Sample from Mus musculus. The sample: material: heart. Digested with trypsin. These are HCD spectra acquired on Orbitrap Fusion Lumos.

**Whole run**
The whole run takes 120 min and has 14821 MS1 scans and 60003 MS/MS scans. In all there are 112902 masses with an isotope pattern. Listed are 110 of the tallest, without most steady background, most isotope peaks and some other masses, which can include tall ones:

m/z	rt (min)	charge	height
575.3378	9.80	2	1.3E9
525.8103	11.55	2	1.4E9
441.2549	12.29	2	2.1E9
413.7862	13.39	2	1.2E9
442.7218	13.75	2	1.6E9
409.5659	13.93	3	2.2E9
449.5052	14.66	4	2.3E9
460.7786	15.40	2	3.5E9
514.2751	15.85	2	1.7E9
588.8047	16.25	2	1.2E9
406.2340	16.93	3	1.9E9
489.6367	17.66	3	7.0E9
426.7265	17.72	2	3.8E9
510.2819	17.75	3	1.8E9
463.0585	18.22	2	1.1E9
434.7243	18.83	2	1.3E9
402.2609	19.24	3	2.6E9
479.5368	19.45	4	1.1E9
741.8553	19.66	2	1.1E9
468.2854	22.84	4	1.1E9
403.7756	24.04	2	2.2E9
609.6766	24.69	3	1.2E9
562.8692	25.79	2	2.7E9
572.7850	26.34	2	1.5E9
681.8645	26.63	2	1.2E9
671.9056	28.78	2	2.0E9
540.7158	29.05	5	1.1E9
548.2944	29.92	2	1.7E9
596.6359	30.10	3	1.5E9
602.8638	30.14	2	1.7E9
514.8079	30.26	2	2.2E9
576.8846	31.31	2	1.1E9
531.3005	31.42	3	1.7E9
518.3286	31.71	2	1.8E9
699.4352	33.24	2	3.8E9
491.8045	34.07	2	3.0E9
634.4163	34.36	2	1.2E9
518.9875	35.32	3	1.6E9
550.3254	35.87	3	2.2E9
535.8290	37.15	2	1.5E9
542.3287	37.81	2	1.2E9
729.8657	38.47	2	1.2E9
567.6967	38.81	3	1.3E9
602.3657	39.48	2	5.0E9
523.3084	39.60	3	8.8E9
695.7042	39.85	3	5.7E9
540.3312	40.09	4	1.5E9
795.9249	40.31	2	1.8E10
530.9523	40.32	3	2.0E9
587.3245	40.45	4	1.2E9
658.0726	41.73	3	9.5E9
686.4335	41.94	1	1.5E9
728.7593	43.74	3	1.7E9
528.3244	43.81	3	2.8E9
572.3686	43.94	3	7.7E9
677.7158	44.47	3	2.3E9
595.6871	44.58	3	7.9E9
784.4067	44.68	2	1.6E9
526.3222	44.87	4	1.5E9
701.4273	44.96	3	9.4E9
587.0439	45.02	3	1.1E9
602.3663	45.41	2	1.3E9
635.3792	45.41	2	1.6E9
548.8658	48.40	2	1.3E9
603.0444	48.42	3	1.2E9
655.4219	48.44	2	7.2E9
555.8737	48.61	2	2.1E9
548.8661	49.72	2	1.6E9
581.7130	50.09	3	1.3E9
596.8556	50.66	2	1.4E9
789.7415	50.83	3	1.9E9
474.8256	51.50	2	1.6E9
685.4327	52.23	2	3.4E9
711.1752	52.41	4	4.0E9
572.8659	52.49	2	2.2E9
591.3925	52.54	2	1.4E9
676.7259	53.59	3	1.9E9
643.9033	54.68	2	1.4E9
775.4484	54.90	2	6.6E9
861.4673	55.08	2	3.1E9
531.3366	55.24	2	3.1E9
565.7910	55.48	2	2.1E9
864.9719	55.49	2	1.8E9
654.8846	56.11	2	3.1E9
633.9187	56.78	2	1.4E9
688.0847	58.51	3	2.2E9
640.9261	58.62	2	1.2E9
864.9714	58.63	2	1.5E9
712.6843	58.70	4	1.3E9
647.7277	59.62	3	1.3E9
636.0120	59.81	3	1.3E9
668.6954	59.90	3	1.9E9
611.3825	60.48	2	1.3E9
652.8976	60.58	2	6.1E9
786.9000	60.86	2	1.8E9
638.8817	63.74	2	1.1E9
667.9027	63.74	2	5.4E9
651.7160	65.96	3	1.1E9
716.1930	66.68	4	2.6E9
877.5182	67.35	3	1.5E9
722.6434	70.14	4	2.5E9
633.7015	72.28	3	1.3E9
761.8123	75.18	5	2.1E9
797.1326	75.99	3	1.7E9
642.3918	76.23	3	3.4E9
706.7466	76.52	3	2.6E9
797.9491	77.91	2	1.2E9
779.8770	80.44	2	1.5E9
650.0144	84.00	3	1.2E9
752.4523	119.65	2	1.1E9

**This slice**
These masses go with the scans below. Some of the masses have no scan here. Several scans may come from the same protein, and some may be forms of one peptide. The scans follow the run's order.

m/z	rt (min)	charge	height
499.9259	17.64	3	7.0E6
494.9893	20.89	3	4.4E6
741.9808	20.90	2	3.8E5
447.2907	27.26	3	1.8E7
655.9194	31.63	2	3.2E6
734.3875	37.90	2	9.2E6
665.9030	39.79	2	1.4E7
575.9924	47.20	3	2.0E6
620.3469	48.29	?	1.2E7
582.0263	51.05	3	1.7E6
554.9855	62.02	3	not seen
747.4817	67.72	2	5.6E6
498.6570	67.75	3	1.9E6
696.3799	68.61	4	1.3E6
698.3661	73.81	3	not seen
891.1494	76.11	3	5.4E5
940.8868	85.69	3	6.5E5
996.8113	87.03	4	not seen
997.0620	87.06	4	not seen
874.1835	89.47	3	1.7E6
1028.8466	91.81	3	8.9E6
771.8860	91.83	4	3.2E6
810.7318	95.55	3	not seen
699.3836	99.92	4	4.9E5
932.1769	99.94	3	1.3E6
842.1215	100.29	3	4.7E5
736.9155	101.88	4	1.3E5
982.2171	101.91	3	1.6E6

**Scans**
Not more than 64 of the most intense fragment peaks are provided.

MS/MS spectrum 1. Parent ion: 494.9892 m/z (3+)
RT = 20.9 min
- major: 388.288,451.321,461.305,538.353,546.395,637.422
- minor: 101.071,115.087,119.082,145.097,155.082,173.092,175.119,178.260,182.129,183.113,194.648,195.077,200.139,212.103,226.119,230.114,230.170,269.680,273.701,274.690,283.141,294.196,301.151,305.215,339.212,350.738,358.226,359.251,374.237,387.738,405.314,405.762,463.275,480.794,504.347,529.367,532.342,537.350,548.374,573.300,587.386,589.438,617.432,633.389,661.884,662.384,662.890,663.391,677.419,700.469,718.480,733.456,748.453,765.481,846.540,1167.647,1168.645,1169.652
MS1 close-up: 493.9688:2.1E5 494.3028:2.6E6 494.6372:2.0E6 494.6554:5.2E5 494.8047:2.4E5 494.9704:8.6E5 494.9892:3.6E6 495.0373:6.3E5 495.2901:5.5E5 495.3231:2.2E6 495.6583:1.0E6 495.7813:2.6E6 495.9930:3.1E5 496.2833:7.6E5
Proposed peptides:
1. LK(tmtpro)ATQVSK(tmtpro) - 0.99
Protein: Gelsolin (Gsn, P13020)
Identified fragments: 101.071 -> imm. Q; 145.097 -> int AT-CO; 155.082 -> int AT-H2O; 173.092 -> int AT; 212.103 -> int TQ-H2O; 230.114 -> int TQ; 269.680 -> y2²⁺; 273.701 -> b2²⁺; 283.141 -> int ATQ-H2O; 301.151 -> int ATQ; 305.215 -> intact tag; 350.738 -> b4-H2O²⁺; 374.237 -> y4-H2O²⁺; 451.321 -> y1; 504.347 -> int K(tmtpro)A; 529.367 -> b2-NH3; 538.353 -> y2; 546.395 -> b2; 589.438 -> a3; 617.432 -> b3; 637.422 -> y3; 700.469 -> b4-H2O; 718.480 -> b4; 733.456 -> int K(tmtpro)ATQ; 748.453 -> y4-NH3; 765.481 -> y4; 846.540 -> b5

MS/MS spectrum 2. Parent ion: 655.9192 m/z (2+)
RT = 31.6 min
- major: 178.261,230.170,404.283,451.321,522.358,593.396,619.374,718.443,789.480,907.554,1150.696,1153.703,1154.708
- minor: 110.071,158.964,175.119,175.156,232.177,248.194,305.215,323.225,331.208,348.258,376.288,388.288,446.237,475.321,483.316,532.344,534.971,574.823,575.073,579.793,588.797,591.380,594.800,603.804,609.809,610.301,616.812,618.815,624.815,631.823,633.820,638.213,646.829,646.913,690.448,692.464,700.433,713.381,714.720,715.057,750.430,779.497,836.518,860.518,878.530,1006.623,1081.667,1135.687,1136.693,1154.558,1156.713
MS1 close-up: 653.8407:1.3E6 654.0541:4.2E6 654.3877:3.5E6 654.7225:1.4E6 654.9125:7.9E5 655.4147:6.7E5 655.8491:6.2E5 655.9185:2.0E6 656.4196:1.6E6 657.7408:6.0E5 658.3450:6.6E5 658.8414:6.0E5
Proposed peptides:
1. (tmtpro)-VAGSVAAK(tmtpro) - 0.99
Protein: Starch-binding domain-containing protein 1 (Stbd1, Q8C7E7)
Identified fragments: 305.215 -> intact tag; 376.288 -> a1; 404.283 -> b1; 451.321 -> y1; 475.321 -> b2; 522.358 -> y2; 532.344 -> b3; 591.380 -> a4; 593.396 -> y3; 619.374 -> b4; 646.913 -> precursor-H2O²⁺; 690.448 -> a5; 692.464 -> y4; 700.433 -> b5-H2O; 718.443 -> b5; 779.497 -> y5; 789.480 -> b6; 836.518 -> y6; 860.518 -> b7; 907.554 -> y7

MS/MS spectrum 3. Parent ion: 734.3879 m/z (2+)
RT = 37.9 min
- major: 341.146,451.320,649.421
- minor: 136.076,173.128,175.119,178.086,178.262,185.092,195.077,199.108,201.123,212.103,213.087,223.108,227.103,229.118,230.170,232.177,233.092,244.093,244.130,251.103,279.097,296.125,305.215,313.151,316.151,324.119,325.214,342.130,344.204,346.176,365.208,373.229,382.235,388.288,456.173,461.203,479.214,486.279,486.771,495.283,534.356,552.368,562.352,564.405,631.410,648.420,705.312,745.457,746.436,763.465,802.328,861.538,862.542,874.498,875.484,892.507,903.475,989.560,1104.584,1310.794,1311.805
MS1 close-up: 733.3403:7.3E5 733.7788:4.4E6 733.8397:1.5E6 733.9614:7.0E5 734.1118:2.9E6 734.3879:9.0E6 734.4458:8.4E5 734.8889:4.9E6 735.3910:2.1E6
Proposed peptides:
1. YSLDPENPTK(tmtpro) - 0.99
Protein: Large ribosomal subunit protein uL22 (Rpl17, Q9CPR4)
Identified fragments: 136.076 -> imm. Y; 173.128 -> int SL-CO; 185.092 -> int DP-CO; 199.108 -> int PT; 201.123 -> int SL; 212.103 -> int NP; 213.087 -> int DP; 223.108 -> a2; 227.103 -> int PE; 229.118 -> int LD; 233.092 -> b2-H2O; 244.093 -> int EN; 251.103 -> b2; 305.215 -> intact tag; 313.151 -> int NPT; 316.151 -> int SLD; 324.119 -> int DPE-H2O; 341.146 -> int PEN; 342.130 -> int DPE; 346.176 -> b3-H2O; 451.320 -> y1; 456.173 -> int DPEN; 461.203 -> b4-H2O; 479.214 -> b4; 486.279 -> y6-H2O²⁺; 486.771 -> y6-NH3²⁺; 495.283 -> y6²⁺; 534.356 -> y2-H2O; 552.368 -> y2; 631.410 -> y3-H2O; 649.421 -> y3; 705.312 -> b6; 745.457 -> y4-H2O; 746.436 -> y4-NH3; 763.465 -> y4; 802.328 -> b7-NH3; 874.498 -> y5-H2O; 875.484 -> y5-NH3; 892.507 -> y5; 989.560 -> y6; 1104.584 -> y7

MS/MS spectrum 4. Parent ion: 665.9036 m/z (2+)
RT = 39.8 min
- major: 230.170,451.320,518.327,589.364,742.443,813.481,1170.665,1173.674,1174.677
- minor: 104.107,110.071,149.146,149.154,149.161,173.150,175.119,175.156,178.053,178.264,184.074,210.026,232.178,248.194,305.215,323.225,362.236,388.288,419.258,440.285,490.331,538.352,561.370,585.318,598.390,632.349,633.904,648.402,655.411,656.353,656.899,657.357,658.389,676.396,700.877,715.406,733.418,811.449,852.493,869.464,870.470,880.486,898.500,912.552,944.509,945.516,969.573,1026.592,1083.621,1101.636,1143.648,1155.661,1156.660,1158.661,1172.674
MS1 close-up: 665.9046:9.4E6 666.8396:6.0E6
Proposed peptides:
1. (tmtpro)-GGVASGFK(tmtpro) - 0.99
Protein: Gelsolin (Gsn, P13020)
Identified fragments: 305.215 -> intact tag; 362.236 -> b1; 419.258 -> b2; 451.320 -> y1; 490.331 -> a3; 518.327 -> b3; 561.370 -> a4; 589.364 -> b4; 598.390 -> y2; 648.402 -> a5; 655.411 -> y3; 656.899 -> precursor-H2O²⁺; 658.389 -> b5-H2O; 676.396 -> b5; 715.406 -> b6-H2O; 733.418 -> b6; 742.443 -> y4; 813.481 -> y5; 852.493 -> a7; 880.486 -> b7; 912.552 -> y6; 969.573 -> y7

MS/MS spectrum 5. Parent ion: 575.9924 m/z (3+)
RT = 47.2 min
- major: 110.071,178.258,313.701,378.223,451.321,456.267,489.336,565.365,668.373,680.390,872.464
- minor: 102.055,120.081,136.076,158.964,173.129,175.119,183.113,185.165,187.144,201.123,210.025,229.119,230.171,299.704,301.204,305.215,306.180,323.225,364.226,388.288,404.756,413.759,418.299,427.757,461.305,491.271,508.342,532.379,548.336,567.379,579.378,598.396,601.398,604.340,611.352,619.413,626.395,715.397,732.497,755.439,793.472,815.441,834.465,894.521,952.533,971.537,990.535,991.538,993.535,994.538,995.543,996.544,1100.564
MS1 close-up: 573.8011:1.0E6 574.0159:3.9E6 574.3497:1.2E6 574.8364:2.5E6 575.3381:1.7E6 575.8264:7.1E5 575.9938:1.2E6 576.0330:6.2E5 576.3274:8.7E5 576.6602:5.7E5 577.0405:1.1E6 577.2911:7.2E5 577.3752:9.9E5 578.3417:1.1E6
Proposed peptides:
1. (tmtpro)-LAHEVGFGC(cam)K(tmtpro) - 0.99
Protein: Parkinson disease protein 7 homolog (Park7, Q99LX0)
Identified fragments: 102.055 -> imm. E; 110.071 -> imm. H; 120.081 -> imm. F; 201.123 -> int EV-CO; 229.119 -> int EV; 305.215 -> intact tag; 306.180 -> y2²⁺; 313.701 -> b3²⁺; 378.223 -> b4²⁺; 418.299 -> b1; 427.757 -> b5²⁺; 451.321 -> y1; 456.267 -> b6²⁺; 489.336 -> b2; 598.396 -> a3; 611.352 -> y2; 626.395 -> b3; 668.373 -> y3; 755.439 -> b4; 815.441 -> y4; 872.464 -> y5; 971.537 -> y6

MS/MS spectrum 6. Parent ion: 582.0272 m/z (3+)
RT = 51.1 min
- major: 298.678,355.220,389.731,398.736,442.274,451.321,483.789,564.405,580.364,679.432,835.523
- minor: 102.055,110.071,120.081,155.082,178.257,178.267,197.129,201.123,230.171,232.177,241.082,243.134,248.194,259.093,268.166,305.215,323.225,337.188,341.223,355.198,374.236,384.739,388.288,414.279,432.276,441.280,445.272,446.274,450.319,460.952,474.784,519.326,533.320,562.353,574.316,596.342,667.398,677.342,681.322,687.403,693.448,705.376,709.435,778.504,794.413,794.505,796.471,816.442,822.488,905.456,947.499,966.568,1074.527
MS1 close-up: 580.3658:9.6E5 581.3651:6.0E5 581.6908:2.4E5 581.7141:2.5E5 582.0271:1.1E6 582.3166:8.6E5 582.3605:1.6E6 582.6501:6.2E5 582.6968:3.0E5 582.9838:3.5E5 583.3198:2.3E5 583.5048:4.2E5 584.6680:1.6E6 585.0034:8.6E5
Proposed peptides:
1. (tmtpro)-HPGLSIGVVEK(tmtpro) - 0.99
Protein: L-2-hydroxyglutarate dehydrogenase, mitochondrial (L2hgdh, Q91YP0)
Identified fragments: 102.055 -> imm. E; 110.071 -> imm. H; 155.082 -> int PG; 201.123 -> int LS; 268.166 -> int PGL; 298.678 -> b3²⁺; 305.215 -> intact tag; 355.198 -> int PGLS; 355.220 -> b4²⁺; 389.731 -> b5-H2O²⁺; 398.736 -> b5²⁺; 414.279 -> a1; 442.274 -> b1; 446.274 -> b6-H2O²⁺; 451.321 -> y1; 474.784 -> b7-H2O²⁺; 483.789 -> b7²⁺; 533.320 -> b8²⁺; 562.353 -> y2-H2O; 580.364 -> y2; 679.432 -> y3; 709.435 -> b4; 778.504 -> y4; 796.471 -> b5; 835.523 -> y5; 966.568 -> b7

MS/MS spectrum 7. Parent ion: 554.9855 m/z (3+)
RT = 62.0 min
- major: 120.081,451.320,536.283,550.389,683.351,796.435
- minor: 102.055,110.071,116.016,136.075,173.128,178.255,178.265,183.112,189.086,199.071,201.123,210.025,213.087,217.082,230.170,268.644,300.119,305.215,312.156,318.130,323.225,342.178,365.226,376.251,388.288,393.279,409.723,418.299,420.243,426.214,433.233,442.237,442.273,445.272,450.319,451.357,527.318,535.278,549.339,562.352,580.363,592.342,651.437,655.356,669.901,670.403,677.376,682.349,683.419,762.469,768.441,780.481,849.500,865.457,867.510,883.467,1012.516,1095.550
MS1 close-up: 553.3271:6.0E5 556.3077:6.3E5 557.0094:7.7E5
Proposed peptides:
1. (tmtpro)-AC(cam)FLSETVK(tmtpro) - 0.99
Protein: L-2-hydroxyglutarate dehydrogenase, mitochondrial (L2hgdh, Q91YP0)
Identified fragments: 102.055 -> imm. E; 120.081 -> imm. F; 173.128 -> int LS-CO; 183.112 -> int LS-H2O; 189.086 -> int SE-CO; 199.071 -> int SE-H2O; 201.123 -> int LS; 217.082 -> int SE; 300.119 -> int SET-H2O; 305.215 -> intact tag; 318.130 -> int SET; 376.251 -> b1; 451.320 -> y1; 536.283 -> b2; 550.389 -> y2; 651.437 -> y3; 655.356 -> a3; 683.351 -> b3; 762.469 -> y4-H2O; 768.441 -> a4; 780.481 -> y4; 796.435 -> b4; 849.500 -> y5-H2O; 865.457 -> b5-H2O; 867.510 -> y5; 883.467 -> b5; 1012.516 -> b6; 1095.550 -> b7-H2O

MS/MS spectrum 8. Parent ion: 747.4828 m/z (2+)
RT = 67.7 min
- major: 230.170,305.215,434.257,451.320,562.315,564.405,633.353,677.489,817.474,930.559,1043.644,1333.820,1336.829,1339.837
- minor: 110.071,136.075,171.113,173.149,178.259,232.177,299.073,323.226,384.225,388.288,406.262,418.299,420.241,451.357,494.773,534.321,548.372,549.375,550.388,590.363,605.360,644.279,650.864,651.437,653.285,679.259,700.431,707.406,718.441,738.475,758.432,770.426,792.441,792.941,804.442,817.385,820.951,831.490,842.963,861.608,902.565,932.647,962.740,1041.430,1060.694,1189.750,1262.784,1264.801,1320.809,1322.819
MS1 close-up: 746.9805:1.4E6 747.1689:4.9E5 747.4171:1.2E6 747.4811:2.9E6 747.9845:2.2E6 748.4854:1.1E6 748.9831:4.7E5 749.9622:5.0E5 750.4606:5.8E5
Proposed peptides:
1. (tmtpro)-EQAIALLK(tmtpro) - 0.99
Protein: Tensin-1 (Tns1, E9Q0S6)
Identified fragments: 305.215 -> intact tag; 384.225 -> int QAIA; 406.262 -> a1; 434.257 -> b1; 451.320 -> y1; 534.321 -> a2; 562.315 -> b2; 564.405 -> y2; 605.360 -> a3; 633.353 -> b3; 677.489 -> y3; 738.475 -> precursor-H2O²⁺; 817.474 -> b5; 861.608 -> y5; 902.565 -> a6; 930.559 -> b6; 932.647 -> y6; 1043.644 -> b7

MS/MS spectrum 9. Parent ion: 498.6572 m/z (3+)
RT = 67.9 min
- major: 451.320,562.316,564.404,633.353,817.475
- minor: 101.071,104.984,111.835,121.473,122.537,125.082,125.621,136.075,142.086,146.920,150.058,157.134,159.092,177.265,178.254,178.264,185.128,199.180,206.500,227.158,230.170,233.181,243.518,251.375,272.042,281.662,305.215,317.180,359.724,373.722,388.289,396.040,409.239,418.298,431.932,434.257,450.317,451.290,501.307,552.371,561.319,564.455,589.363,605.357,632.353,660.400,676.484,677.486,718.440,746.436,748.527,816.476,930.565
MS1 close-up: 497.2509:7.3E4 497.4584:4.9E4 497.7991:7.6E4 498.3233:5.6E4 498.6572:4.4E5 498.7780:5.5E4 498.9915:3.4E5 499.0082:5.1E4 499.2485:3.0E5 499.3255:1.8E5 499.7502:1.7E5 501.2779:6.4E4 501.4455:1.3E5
Same neutral mass as scan 8, in a different charge state and at about the same time. The peaks in common include that scan's b1, b2, b3, b5, b6, y1, y2 and y3.
Proposed peptides:
1. (tmtpro)-EQAIALLK(tmtpro) - 0.99
Protein: Tensin-1 (Tns1, E9Q0S6)
Identified fragments: 101.071 -> imm. Q; 157.134 -> int AI-CO; 185.128 -> int AI; 305.215 -> intact tag; 434.257 -> b1; 451.320 -> y1; 562.316 -> b2; 564.404 -> y2; 605.357 -> a3; 633.353 -> b3; 677.486 -> y3; 718.440 -> a4; 746.436 -> b4; 748.527 -> y4; 817.475 -> b5; 930.565 -> b6

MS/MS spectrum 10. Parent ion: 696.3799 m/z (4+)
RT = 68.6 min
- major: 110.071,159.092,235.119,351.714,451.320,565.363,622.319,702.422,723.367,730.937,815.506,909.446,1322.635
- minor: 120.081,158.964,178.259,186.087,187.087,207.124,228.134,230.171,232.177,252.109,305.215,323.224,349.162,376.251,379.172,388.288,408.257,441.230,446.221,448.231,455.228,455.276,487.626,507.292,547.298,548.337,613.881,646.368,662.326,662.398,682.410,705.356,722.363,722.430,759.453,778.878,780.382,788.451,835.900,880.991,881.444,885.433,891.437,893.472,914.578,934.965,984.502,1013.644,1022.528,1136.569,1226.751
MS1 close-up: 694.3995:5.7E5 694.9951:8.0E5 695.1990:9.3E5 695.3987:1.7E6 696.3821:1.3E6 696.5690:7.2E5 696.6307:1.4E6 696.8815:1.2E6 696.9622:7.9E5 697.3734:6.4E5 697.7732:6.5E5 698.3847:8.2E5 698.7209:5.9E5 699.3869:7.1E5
Proposed peptides:
1. (tmtpro)-AMDTWLNADPHNVVVLHNK(tmtpro) - 0.99
Protein: Tensin-1 (Tns1, E9Q0S6)
Identified fragments: 110.071 -> imm. H; 159.092 -> imm. W; 186.087 -> int NA; 207.124 -> int PH-CO; 228.134 -> int LN; 235.119 -> int PH; 252.109 -> int HN; 305.215 -> intact tag; 349.162 -> int PHN; 351.714 -> y3²⁺; 376.251 -> b1; 408.257 -> y4²⁺; 448.231 -> int PHNV; 451.320 -> y1; 455.276 -> y9³⁺; 487.626 -> y10³⁺; 507.292 -> b2; 547.298 -> int PHNVV; 548.337 -> y2-NH3; 565.363 -> y2; 613.881 -> y8²⁺; 622.319 -> b3; 646.368 -> int PHNVVV; 682.410 -> y9²⁺; 702.422 -> y3; 705.356 -> b4-H2O; 722.430 -> y10-NH3²⁺; 723.367 -> b4; 730.937 -> y10²⁺; 778.878 -> b11²⁺; 788.451 -> y11²⁺; 815.506 -> y4; 835.900 -> b12²⁺; 880.991 -> y13²⁺; 885.433 -> b13²⁺; 891.437 -> b5-H2O; 909.446 -> b5; 914.578 -> y5; 934.965 -> b14²⁺; 984.502 -> b15²⁺; 1013.644 -> y6; 1022.528 -> b6; 1136.569 -> b7; 1226.751 -> y8; 1322.635 -> b9

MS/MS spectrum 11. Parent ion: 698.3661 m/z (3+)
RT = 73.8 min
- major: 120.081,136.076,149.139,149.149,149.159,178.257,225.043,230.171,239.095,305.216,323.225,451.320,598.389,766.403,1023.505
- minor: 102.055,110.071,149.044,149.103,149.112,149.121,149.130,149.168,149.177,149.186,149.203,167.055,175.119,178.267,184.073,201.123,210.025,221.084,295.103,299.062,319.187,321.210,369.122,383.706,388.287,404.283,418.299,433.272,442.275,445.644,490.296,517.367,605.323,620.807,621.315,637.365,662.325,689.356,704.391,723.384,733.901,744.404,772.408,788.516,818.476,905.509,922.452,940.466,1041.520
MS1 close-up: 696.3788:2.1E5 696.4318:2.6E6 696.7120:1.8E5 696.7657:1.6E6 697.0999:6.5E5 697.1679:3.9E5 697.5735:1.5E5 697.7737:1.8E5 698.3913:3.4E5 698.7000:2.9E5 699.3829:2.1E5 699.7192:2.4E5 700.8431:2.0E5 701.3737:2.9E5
Proposed peptides:
1. (tmtpro)-QGFESSTFSGYFK(tmtpro) - 0.99
Protein: Gelsolin (Gsn, P13020)
Identified fragments: 102.055 -> imm. E; 120.081 -> imm. F; 136.076 -> imm. Y; 305.216 -> intact tag; 433.272 -> b1; 451.320 -> y1; 490.296 -> b2; 598.389 -> y2; 637.365 -> b3; 766.403 -> b4; 818.476 -> y4; 905.509 -> y5; 922.452 -> b6-H2O; 940.466 -> b6; 1023.505 -> b7-H2O; 1041.520 -> b7

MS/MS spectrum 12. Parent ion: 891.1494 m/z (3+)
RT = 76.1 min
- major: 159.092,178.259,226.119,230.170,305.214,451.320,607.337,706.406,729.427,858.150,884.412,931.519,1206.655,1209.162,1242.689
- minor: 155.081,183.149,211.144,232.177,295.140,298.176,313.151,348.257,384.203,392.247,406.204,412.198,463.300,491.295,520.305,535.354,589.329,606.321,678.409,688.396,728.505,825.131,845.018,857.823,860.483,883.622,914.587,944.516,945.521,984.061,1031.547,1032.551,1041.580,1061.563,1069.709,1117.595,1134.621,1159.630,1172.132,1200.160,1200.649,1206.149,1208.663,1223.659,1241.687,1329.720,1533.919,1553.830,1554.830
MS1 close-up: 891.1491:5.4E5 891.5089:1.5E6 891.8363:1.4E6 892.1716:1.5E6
Proposed peptides:
1. (tmtpro)-SQSVPGAWPGASPLSSQPLLGSSR as its M+1 isotope - 0.99
Protein: Tensin-1 (Tns1, E9Q0S6)
Identified fragments: 159.092 -> imm. W; 226.119 -> int PGA; 295.140 -> int SQP-H2O; 298.176 -> int SPL; 305.214 -> intact tag; 313.151 -> int SQP; 392.247 -> b1; 406.204 -> y4; 412.198 -> int PGAW; 520.305 -> b2; 589.329 -> b3-H2O; 607.337 -> b3; 678.409 -> a4; 688.396 -> b4-H2O; 706.406 -> b4; 729.427 -> y7; 860.483 -> b6; 931.519 -> b7; 944.516 -> y9; 945.521 -> y9 iso1; 1031.547 -> y10; 1032.551 -> y21²⁺; 1117.595 -> b8; 1241.687 -> y12; 1242.689 -> y12 iso1; 1553.830 -> y16; 1554.830 -> y16 iso1

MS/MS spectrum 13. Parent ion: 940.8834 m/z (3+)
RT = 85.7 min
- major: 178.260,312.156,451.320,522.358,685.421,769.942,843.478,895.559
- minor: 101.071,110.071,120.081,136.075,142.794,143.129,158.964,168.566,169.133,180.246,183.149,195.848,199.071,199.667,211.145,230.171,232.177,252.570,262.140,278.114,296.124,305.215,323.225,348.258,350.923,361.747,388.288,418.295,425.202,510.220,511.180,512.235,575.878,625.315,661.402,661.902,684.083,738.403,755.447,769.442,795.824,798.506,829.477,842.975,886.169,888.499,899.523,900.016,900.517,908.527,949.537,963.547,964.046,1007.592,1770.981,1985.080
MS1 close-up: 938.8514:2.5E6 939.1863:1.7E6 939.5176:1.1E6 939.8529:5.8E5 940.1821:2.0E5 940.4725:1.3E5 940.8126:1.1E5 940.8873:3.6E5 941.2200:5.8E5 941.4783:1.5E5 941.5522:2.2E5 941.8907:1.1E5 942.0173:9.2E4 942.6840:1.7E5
Proposed peptides:
1. (tmtpro)-GLK(tmtpro)LEGDSEFLQPLYAK(tmtpro) - 0.99
Protein: Delta-sarcoglycan (Sgcd, P82347)
Identified fragments: 101.071 -> imm. Q; 120.081 -> imm. F; 136.075 -> imm. Y; 305.215 -> intact tag; 451.320 -> y1; 522.358 -> y2; 661.402 -> b7²⁺; 685.421 -> y3; 769.442 -> b9²⁺; 798.506 -> y4; 842.975 -> b10²⁺; 843.478 -> b10²⁺ iso1; 895.559 -> y5; 899.523 -> b11²⁺; 963.547 -> b12²⁺; 964.046 -> b12²⁺ iso1

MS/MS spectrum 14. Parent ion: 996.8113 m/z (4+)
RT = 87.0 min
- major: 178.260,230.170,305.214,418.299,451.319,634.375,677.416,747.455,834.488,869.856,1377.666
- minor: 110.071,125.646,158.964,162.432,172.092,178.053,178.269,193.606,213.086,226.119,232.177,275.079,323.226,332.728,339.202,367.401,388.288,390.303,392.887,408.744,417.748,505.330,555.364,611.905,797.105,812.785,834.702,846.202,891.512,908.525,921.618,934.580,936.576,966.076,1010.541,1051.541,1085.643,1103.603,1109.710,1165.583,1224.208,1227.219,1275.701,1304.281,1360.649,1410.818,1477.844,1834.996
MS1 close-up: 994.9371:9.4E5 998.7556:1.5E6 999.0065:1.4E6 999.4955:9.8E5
Proposed peptides:
1. (tmtpro)-ISELSGC(cam)NPDPQIVPFRGDYLVLK(tmtpro)PEK(tmtpro) - 0.99
Protein: L-2-hydroxyglutarate dehydrogenase, mitochondrial (L2hgdh, Q91YP0)
Identified fragments: 213.086 -> int PD; 226.119 -> int PQ; 275.079 -> int C(cam)N; 305.214 -> intact tag; 339.202 -> int PQI; 390.303 -> a1; 418.299 -> b1; 451.319 -> y1; 505.330 -> b2; 555.364 -> y4²⁺; 611.905 -> y5²⁺; 634.375 -> b3; 677.416 -> y3; 747.455 -> b4; 834.488 -> b5; 869.856 -> y17³⁺; 891.512 -> b6; 1051.541 -> b7; 1085.643 -> y13²⁺; 1109.710 -> y4; 1165.583 -> b8; 1304.281 -> y17²⁺; 1360.649 -> b10-NH3; 1377.666 -> b10

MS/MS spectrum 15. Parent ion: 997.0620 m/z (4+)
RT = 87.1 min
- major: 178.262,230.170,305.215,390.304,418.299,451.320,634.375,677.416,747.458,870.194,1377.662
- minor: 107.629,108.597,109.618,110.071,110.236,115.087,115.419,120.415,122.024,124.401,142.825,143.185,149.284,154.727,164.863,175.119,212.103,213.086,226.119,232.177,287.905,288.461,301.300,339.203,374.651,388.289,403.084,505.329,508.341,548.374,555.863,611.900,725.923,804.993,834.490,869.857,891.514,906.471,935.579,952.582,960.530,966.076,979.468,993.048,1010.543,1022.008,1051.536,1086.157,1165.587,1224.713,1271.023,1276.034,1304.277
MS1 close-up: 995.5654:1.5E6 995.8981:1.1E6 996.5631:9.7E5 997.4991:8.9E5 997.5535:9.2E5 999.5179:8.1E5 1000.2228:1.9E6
Proposed peptides:
1. (tmtpro)-ISELSGC(cam)NPDPQIVPFRGDYLVLK(tmtpro)PEK(tmtpro) as its M+1 isotope - 0.90
Protein: L-2-hydroxyglutarate dehydrogenase, mitochondrial (L2hgdh, Q91YP0)
Identified fragments: 212.103 -> int NP; 213.086 -> int PD; 226.119 -> int PQ; 305.215 -> intact tag; 339.203 -> int PQI; 390.304 -> a1; 418.299 -> b1; 451.320 -> y1; 505.329 -> b2; 611.900 -> y5²⁺; 634.375 -> b3; 677.416 -> y3; 747.458 -> b4; 834.490 -> b5; 869.857 -> y17³⁺; 870.194 -> y17³⁺ iso1; 891.514 -> b6; 1051.536 -> b7; 1165.587 -> b8; 1304.277 -> y17²⁺; 1377.662 -> b10

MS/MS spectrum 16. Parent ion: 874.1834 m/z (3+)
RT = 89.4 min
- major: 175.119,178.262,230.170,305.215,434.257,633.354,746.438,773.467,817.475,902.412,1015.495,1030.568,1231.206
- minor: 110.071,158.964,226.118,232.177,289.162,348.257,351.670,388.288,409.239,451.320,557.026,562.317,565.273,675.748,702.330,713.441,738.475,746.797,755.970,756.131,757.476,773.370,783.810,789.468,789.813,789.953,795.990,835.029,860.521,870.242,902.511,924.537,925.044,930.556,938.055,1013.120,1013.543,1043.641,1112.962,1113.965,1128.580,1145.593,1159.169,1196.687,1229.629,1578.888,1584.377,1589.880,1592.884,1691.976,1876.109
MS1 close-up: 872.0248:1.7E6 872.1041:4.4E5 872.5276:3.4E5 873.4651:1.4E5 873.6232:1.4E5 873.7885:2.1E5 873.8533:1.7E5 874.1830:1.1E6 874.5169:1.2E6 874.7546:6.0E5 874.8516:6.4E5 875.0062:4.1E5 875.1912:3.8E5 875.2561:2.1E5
Against scan 8, this peptide measures about 1126.58 Da heavier. The peaks in common include that scan's b1, b2, b3, b5, b6 and b7.
Proposed peptides:
1. (tmtpro)-EQAIALLK(tmtpro)DQEPGAFIIR - 0.99
Protein: Tensin-1 (Tns1, E9Q0S6)
Identified fragments: 175.119 -> y1; 226.118 -> int PGA; 305.215 -> intact tag; 434.257 -> b1; 562.317 -> b2; 633.354 -> b3; 738.475 -> b8²⁺; 746.438 -> b4; 773.467 -> y7; 795.990 -> b9²⁺; 817.475 -> b5; 902.511 -> y8; 924.537 -> b11²⁺; 925.044 -> b11²⁺ iso1; 930.556 -> b6; 938.055 -> y14²⁺; 1013.543 -> y9-NH3; 1030.568 -> y9; 1043.641 -> b7; 1145.593 -> y10

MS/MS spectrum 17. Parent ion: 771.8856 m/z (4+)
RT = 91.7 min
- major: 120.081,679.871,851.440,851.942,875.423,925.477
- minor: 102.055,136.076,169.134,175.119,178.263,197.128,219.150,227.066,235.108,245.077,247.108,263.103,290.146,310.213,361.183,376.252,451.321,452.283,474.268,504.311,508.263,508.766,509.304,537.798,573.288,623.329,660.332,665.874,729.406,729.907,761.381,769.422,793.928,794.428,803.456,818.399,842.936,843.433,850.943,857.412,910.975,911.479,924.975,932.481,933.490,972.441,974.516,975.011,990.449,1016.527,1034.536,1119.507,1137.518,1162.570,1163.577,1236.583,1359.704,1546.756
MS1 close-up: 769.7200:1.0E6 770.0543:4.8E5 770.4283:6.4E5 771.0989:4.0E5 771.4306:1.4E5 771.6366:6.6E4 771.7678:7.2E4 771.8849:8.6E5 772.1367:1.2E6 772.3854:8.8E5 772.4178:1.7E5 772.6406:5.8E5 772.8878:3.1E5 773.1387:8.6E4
Proposed peptides:
1. (tmtpro)-AQALDRDGNLVEDFVFDGGTGEIADR - 0.99
Protein: L-2-hydroxyglutarate dehydrogenase, mitochondrial (L2hgdh, Q91YP0)
Identified fragments: 102.055 -> imm. E; 120.081 -> imm. F; 175.119 -> y1; 227.066 -> int ED-H2O; 235.108 -> int DF-CO; 245.077 -> int ED; 263.103 -> int DF; 290.146 -> y2; 361.183 -> y3; 376.252 -> b1; 474.268 -> y4; 504.311 -> b2; 537.798 -> b7²⁺; 623.329 -> b9²⁺; 660.332 -> y6; 679.871 -> b10²⁺; 729.406 -> b11²⁺; 729.907 -> b11²⁺ iso1; 761.381 -> y7; 793.928 -> b12²⁺; 794.428 -> b12²⁺ iso1; 803.456 -> b5; 818.399 -> y8; 851.440 -> b13²⁺; 851.942 -> b13²⁺ iso1; 857.412 -> y9-H2O; 875.423 -> y9; 924.975 -> b14²⁺; 925.477 -> b14²⁺ iso1; 972.441 -> y10-H2O; 974.516 -> b15²⁺; 975.011 -> b15²⁺ iso1; 990.449 -> y10; 1119.507 -> y11-H2O; 1137.518 -> y11; 1162.570 -> b19²⁺; 1236.583 -> y12

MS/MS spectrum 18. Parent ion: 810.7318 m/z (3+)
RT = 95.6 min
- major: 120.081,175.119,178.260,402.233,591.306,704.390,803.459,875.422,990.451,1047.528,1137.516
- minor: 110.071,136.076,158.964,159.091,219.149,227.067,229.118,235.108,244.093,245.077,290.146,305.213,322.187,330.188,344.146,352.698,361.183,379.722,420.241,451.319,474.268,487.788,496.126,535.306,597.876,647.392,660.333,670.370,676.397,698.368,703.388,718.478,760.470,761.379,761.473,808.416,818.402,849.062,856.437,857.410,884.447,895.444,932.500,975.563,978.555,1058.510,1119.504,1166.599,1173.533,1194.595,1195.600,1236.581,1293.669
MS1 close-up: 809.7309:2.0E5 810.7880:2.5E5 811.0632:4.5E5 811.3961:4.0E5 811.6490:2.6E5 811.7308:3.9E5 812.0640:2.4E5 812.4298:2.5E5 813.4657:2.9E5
Against scan 17, the neutral mass is about 654.34 Da lighter. Shared peaks include that scan's y4, y6, y7, y8, y9, y10, y11 and y12.
Proposed peptides:
1. (tmtpro)-DGNLVEDFVFDGGTGEIADR - 0.99
Protein: L-2-hydroxyglutarate dehydrogenase, mitochondrial (L2hgdh, Q91YP0)
Identified fragments: 120.081 -> imm. F; 175.119 -> y1; 227.067 -> int ED-H2O; 229.118 -> int VE; 245.077 -> int ED; 290.146 -> y2; 305.213 -> intact tag; 344.146 -> int VED; 361.183 -> y3; 420.241 -> b1; 474.268 -> y4; 591.306 -> b3; 660.333 -> y6; 676.397 -> a4; 704.390 -> b4; 761.379 -> y7; 803.459 -> b5; 818.402 -> y8; 857.410 -> y9-H2O; 875.422 -> y9; 932.500 -> b6; 990.451 -> y10; 1047.528 -> b7; 1119.504 -> y11-H2O; 1137.516 -> y11; 1166.599 -> a8; 1194.595 -> b8; 1195.600 -> b8 iso1; 1236.581 -> y12; 1293.669 -> b9

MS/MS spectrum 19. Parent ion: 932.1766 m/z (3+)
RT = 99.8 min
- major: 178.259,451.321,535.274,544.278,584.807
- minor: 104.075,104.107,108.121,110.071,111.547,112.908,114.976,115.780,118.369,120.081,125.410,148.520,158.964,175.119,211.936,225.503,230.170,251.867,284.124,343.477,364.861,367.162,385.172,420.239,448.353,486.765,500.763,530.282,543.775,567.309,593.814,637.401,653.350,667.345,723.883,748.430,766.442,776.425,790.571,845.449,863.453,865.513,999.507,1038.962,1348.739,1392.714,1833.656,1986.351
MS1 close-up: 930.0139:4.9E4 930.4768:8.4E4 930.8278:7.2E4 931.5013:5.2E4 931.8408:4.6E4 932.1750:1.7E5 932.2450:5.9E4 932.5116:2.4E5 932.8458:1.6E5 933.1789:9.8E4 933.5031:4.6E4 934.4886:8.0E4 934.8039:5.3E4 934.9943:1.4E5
Proposed peptides:
1. (tmtpro)-DGLWSHSVFLPADTVVEWK(tmtpro) - 0.99
Protein: Starch-binding domain-containing protein 1 (Stbd1, Q8C7E7)
Identified fragments: 110.071 -> imm. H; 120.081 -> imm. F; 284.124 -> int PAD; 385.172 -> int PADT; 420.239 -> b1; 451.321 -> y1; 500.763 -> b6²⁺; 535.274 -> b7-H2O²⁺; 544.278 -> b7²⁺; 584.807 -> b8-H2O²⁺; 593.814 -> b8²⁺; 637.401 -> y2; 667.345 -> b9²⁺; 723.883 -> b10²⁺; 748.430 -> y3-H2O; 766.442 -> y3; 776.425 -> b4; 845.449 -> b5-H2O; 863.453 -> b5; 865.513 -> y4; 1348.739 -> y9

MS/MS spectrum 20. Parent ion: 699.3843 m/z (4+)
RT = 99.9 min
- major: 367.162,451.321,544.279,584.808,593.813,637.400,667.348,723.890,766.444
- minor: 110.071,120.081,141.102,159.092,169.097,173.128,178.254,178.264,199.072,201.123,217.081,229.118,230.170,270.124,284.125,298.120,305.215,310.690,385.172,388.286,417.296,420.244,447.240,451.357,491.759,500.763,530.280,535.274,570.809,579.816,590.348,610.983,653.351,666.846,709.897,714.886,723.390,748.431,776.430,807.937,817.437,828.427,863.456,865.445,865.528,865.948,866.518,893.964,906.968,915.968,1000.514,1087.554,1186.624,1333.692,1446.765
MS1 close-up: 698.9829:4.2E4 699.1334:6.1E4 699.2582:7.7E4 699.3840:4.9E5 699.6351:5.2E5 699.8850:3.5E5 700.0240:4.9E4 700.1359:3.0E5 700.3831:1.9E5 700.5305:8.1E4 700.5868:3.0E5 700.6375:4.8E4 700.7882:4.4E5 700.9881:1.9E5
Same neutral mass as scan 19, in a different charge state and at about the same time. Shared peaks include scan 19's b6²⁺, b7²⁺, b8²⁺, b9²⁺, b10²⁺, y1, y2 and y3.
Proposed peptides:
1. (tmtpro)-DGLWSHSVFLPADTVVEWK(tmtpro) - 0.99
Protein: Starch-binding domain-containing protein 1 (Stbd1, Q8C7E7)
Identified fragments: 110.071 -> imm. H; 120.081 -> imm. F; 141.102 -> int PA-CO; 159.092 -> imm. W; 169.097 -> int PA; 173.128 -> int TV-CO; 199.072 -> int DT-H2O; 201.123 -> int TV; 217.081 -> int DT; 229.118 -> int VE; 284.125 -> int PAD; 305.215 -> intact tag; 310.690 -> y2-NH3²⁺; 385.172 -> int PADT; 420.244 -> b1; 451.321 -> y1; 491.759 -> b6-H2O²⁺; 500.763 -> b6²⁺; 535.274 -> b7-H2O²⁺; 544.279 -> b7²⁺; 584.808 -> b8-H2O²⁺; 590.348 -> b3; 593.813 -> b8²⁺; 637.400 -> y2; 667.348 -> b9²⁺; 714.886 -> b10-H2O²⁺; 723.890 -> b10²⁺; 748.431 -> y3-H2O; 766.444 -> y3; 776.430 -> b4; 807.937 -> b12²⁺; 863.456 -> b5; 865.445 -> b13²⁺; 865.948 -> b13²⁺ iso1; 906.968 -> b14-H2O²⁺; 915.968 -> b14²⁺; 1000.514 -> b6; 1087.554 -> b7; 1186.624 -> b8; 1333.692 -> b9; 1446.765 -> b10

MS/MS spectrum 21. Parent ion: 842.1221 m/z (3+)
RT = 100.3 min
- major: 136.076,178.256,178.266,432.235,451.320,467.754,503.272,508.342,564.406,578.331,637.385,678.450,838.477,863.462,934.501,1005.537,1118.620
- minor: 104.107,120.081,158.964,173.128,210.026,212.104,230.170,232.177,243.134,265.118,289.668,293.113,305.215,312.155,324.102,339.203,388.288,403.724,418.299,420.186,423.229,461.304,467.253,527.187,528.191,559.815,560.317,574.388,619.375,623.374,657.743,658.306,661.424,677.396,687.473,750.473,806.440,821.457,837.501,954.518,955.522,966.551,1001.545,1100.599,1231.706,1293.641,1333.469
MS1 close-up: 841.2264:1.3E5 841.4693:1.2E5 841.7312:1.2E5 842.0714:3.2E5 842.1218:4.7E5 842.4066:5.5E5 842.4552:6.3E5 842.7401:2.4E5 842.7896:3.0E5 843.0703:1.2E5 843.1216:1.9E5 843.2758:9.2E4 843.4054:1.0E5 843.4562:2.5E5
Proposed peptides:
1. (tmtpro)-LC(cam)VEGAALIYEYC(cam)NLK(tmtpro) - 0.99
Protein: L-2-hydroxyglutarate dehydrogenase, mitochondrial (L2hgdh, Q91YP0)
Identified fragments: 136.076 -> imm. Y; 265.118 -> int YE-CO; 293.113 -> int YE; 305.215 -> intact tag; 324.102 -> int YC(cam); 418.299 -> b1; 451.320 -> y1; 560.317 -> b2-H2O; 564.406 -> y2; 578.331 -> b2; 661.424 -> y3-NH3; 677.396 -> b3; 678.450 -> y3; 806.440 -> b4; 821.457 -> y4-NH3; 838.477 -> y4; 863.462 -> b5; 934.501 -> b6; 1001.545 -> y5; 1005.537 -> b7; 1100.599 -> b8-H2O; 1118.620 -> b8; 1231.706 -> b9; 1293.641 -> y7

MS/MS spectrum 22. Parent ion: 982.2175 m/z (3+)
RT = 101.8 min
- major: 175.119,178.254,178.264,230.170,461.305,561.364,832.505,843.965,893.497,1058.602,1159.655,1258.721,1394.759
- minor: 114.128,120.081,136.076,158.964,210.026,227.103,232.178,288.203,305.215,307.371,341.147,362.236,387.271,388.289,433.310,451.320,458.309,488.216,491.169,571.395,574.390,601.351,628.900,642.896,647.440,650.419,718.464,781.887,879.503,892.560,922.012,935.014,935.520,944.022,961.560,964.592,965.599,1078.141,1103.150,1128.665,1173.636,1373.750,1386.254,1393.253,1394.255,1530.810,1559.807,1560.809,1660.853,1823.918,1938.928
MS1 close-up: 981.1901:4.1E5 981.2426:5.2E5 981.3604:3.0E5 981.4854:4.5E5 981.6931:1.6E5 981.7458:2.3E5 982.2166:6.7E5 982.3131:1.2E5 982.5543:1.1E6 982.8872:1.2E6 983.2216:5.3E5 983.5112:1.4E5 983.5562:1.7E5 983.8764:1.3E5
Proposed peptides:
1. (tmtpro)-GVLK(tmtpro)DYTGEDVTPENFLAVLR - 0.99
Protein: Legumain (Lgmn, O89017)
Identified fragments: 120.081 -> imm. F; 136.076 -> imm. Y; 175.119 -> y1; 227.103 -> int PE; 288.203 -> y2; 305.215 -> intact tag; 341.147 -> int PEN; 362.236 -> b1; 387.271 -> y3; 433.310 -> a2; 458.309 -> y4; 461.305 -> b2; 488.216 -> int PENF; 561.364 -> b5²⁺; 571.395 -> y5; 574.390 -> b3; 642.896 -> b6²⁺; 718.464 -> y6; 832.505 -> y7; 843.965 -> b10²⁺; 893.497 -> b11²⁺; 935.014 -> b12-H2O²⁺; 935.520 -> b12-H2O²⁺ iso1; 944.022 -> b12²⁺; 1058.602 -> y9; 1159.655 -> y10; 1258.721 -> y11; 1373.750 -> y12; 1559.807 -> y14; 1560.809 -> y14 iso1; 1660.853 -> y15; 1823.918 -> y16

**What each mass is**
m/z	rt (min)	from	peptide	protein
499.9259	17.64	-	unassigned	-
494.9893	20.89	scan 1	LK(tmtpro)ATQVSK(tmtpro)	Gsn
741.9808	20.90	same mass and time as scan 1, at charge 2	LK(tmtpro)ATQVSK(tmtpro)	Gsn
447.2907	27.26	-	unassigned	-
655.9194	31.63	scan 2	(tmtpro)-VAGSVAAK(tmtpro)	Stbd1
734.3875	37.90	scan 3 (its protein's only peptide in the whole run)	YSLDPENPTK(tmtpro)	Rpl17 (rests on one peptide)
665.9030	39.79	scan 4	(tmtpro)-GGVASGFK(tmtpro)	Gsn
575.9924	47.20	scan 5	(tmtpro)-LAHEVGFGC(cam)K(tmtpro)	Park7
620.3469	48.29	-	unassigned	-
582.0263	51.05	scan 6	(tmtpro)-HPGLSIGVVEK(tmtpro)	L2hgdh
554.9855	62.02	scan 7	(tmtpro)-AC(cam)FLSETVK(tmtpro)	L2hgdh
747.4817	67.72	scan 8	(tmtpro)-EQAIALLK(tmtpro)	Tns1
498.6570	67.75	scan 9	(tmtpro)-EQAIALLK(tmtpro)	Tns1
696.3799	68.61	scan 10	(tmtpro)-AMDTWLNADPHNVVVLHNK(tmtpro)	Tns1
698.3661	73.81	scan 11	(tmtpro)-QGFESSTFSGYFK(tmtpro)	Gsn
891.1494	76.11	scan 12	(tmtpro)-SQSVPGAWPGASPLSSQPLLGSSR as its M+1 isotope	Tns1
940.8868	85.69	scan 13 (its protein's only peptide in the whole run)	(tmtpro)-GLK(tmtpro)LEGDSEFLQPLYAK(tmtpro)	Sgcd (rests on one peptide)
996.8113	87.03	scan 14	(tmtpro)-ISELSGC(cam)NPDPQIVPFRGDYLVLK(tmtpro)PEK(tmtpro)	L2hgdh
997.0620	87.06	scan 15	(tmtpro)-ISELSGC(cam)NPDPQIVPFRGDYLVLK(tmtpro)PEK(tmtpro) as its M+1 isotope	L2hgdh
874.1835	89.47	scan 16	(tmtpro)-EQAIALLK(tmtpro)DQEPGAFIIR	Tns1
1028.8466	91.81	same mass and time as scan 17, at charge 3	(tmtpro)-AQALDRDGNLVEDFVFDGGTGEIADR	L2hgdh
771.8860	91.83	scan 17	(tmtpro)-AQALDRDGNLVEDFVFDGGTGEIADR	L2hgdh
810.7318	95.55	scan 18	(tmtpro)-DGNLVEDFVFDGGTGEIADR	L2hgdh
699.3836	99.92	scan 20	(tmtpro)-DGLWSHSVFLPADTVVEWK(tmtpro)	Stbd1
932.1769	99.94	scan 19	(tmtpro)-DGLWSHSVFLPADTVVEWK(tmtpro)	Stbd1
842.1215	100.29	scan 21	(tmtpro)-LC(cam)VEGAALIYEYC(cam)NLK(tmtpro)	L2hgdh
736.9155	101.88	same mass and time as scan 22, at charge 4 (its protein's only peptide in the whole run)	(tmtpro)-GVLK(tmtpro)DYTGEDVTPENFLAVLR	Lgmn (rests on one peptide)
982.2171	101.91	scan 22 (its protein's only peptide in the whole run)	(tmtpro)-GVLK(tmtpro)DYTGEDVTPENFLAVLR	Lgmn (rests on one peptide)

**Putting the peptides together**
- Scans 1, 4 and 11: 3 peptides of Gelsolin (Gsn, P13020). These scans cover residues 148-160, 168-175 and 236-243 of its 780 residues.
- Scans 2, 19 and 20: 2 peptides of Starch-binding domain-containing protein 1 (Stbd1, Q8C7E7). These scans cover residues 157-164 and 284-302 of its 338 residues.
- Scans 6, 7, 14, 15, 17, 18 and 21: 6 peptides of L-2-hydroxyglutarate dehydrogenase, mitochondrial (L2hgdh, Q91YP0). These scans cover residues 72-82, 113-128, 267-293, 376-384 and 407-432 of its 464 residues.
- Scans 8, 9, 10, 12 and 16: 4 peptides of Tensin-1 (Tns1, E9Q0S6). These scans cover residues 267-285, 897-920 and 1624-1641 of its 1888 residues.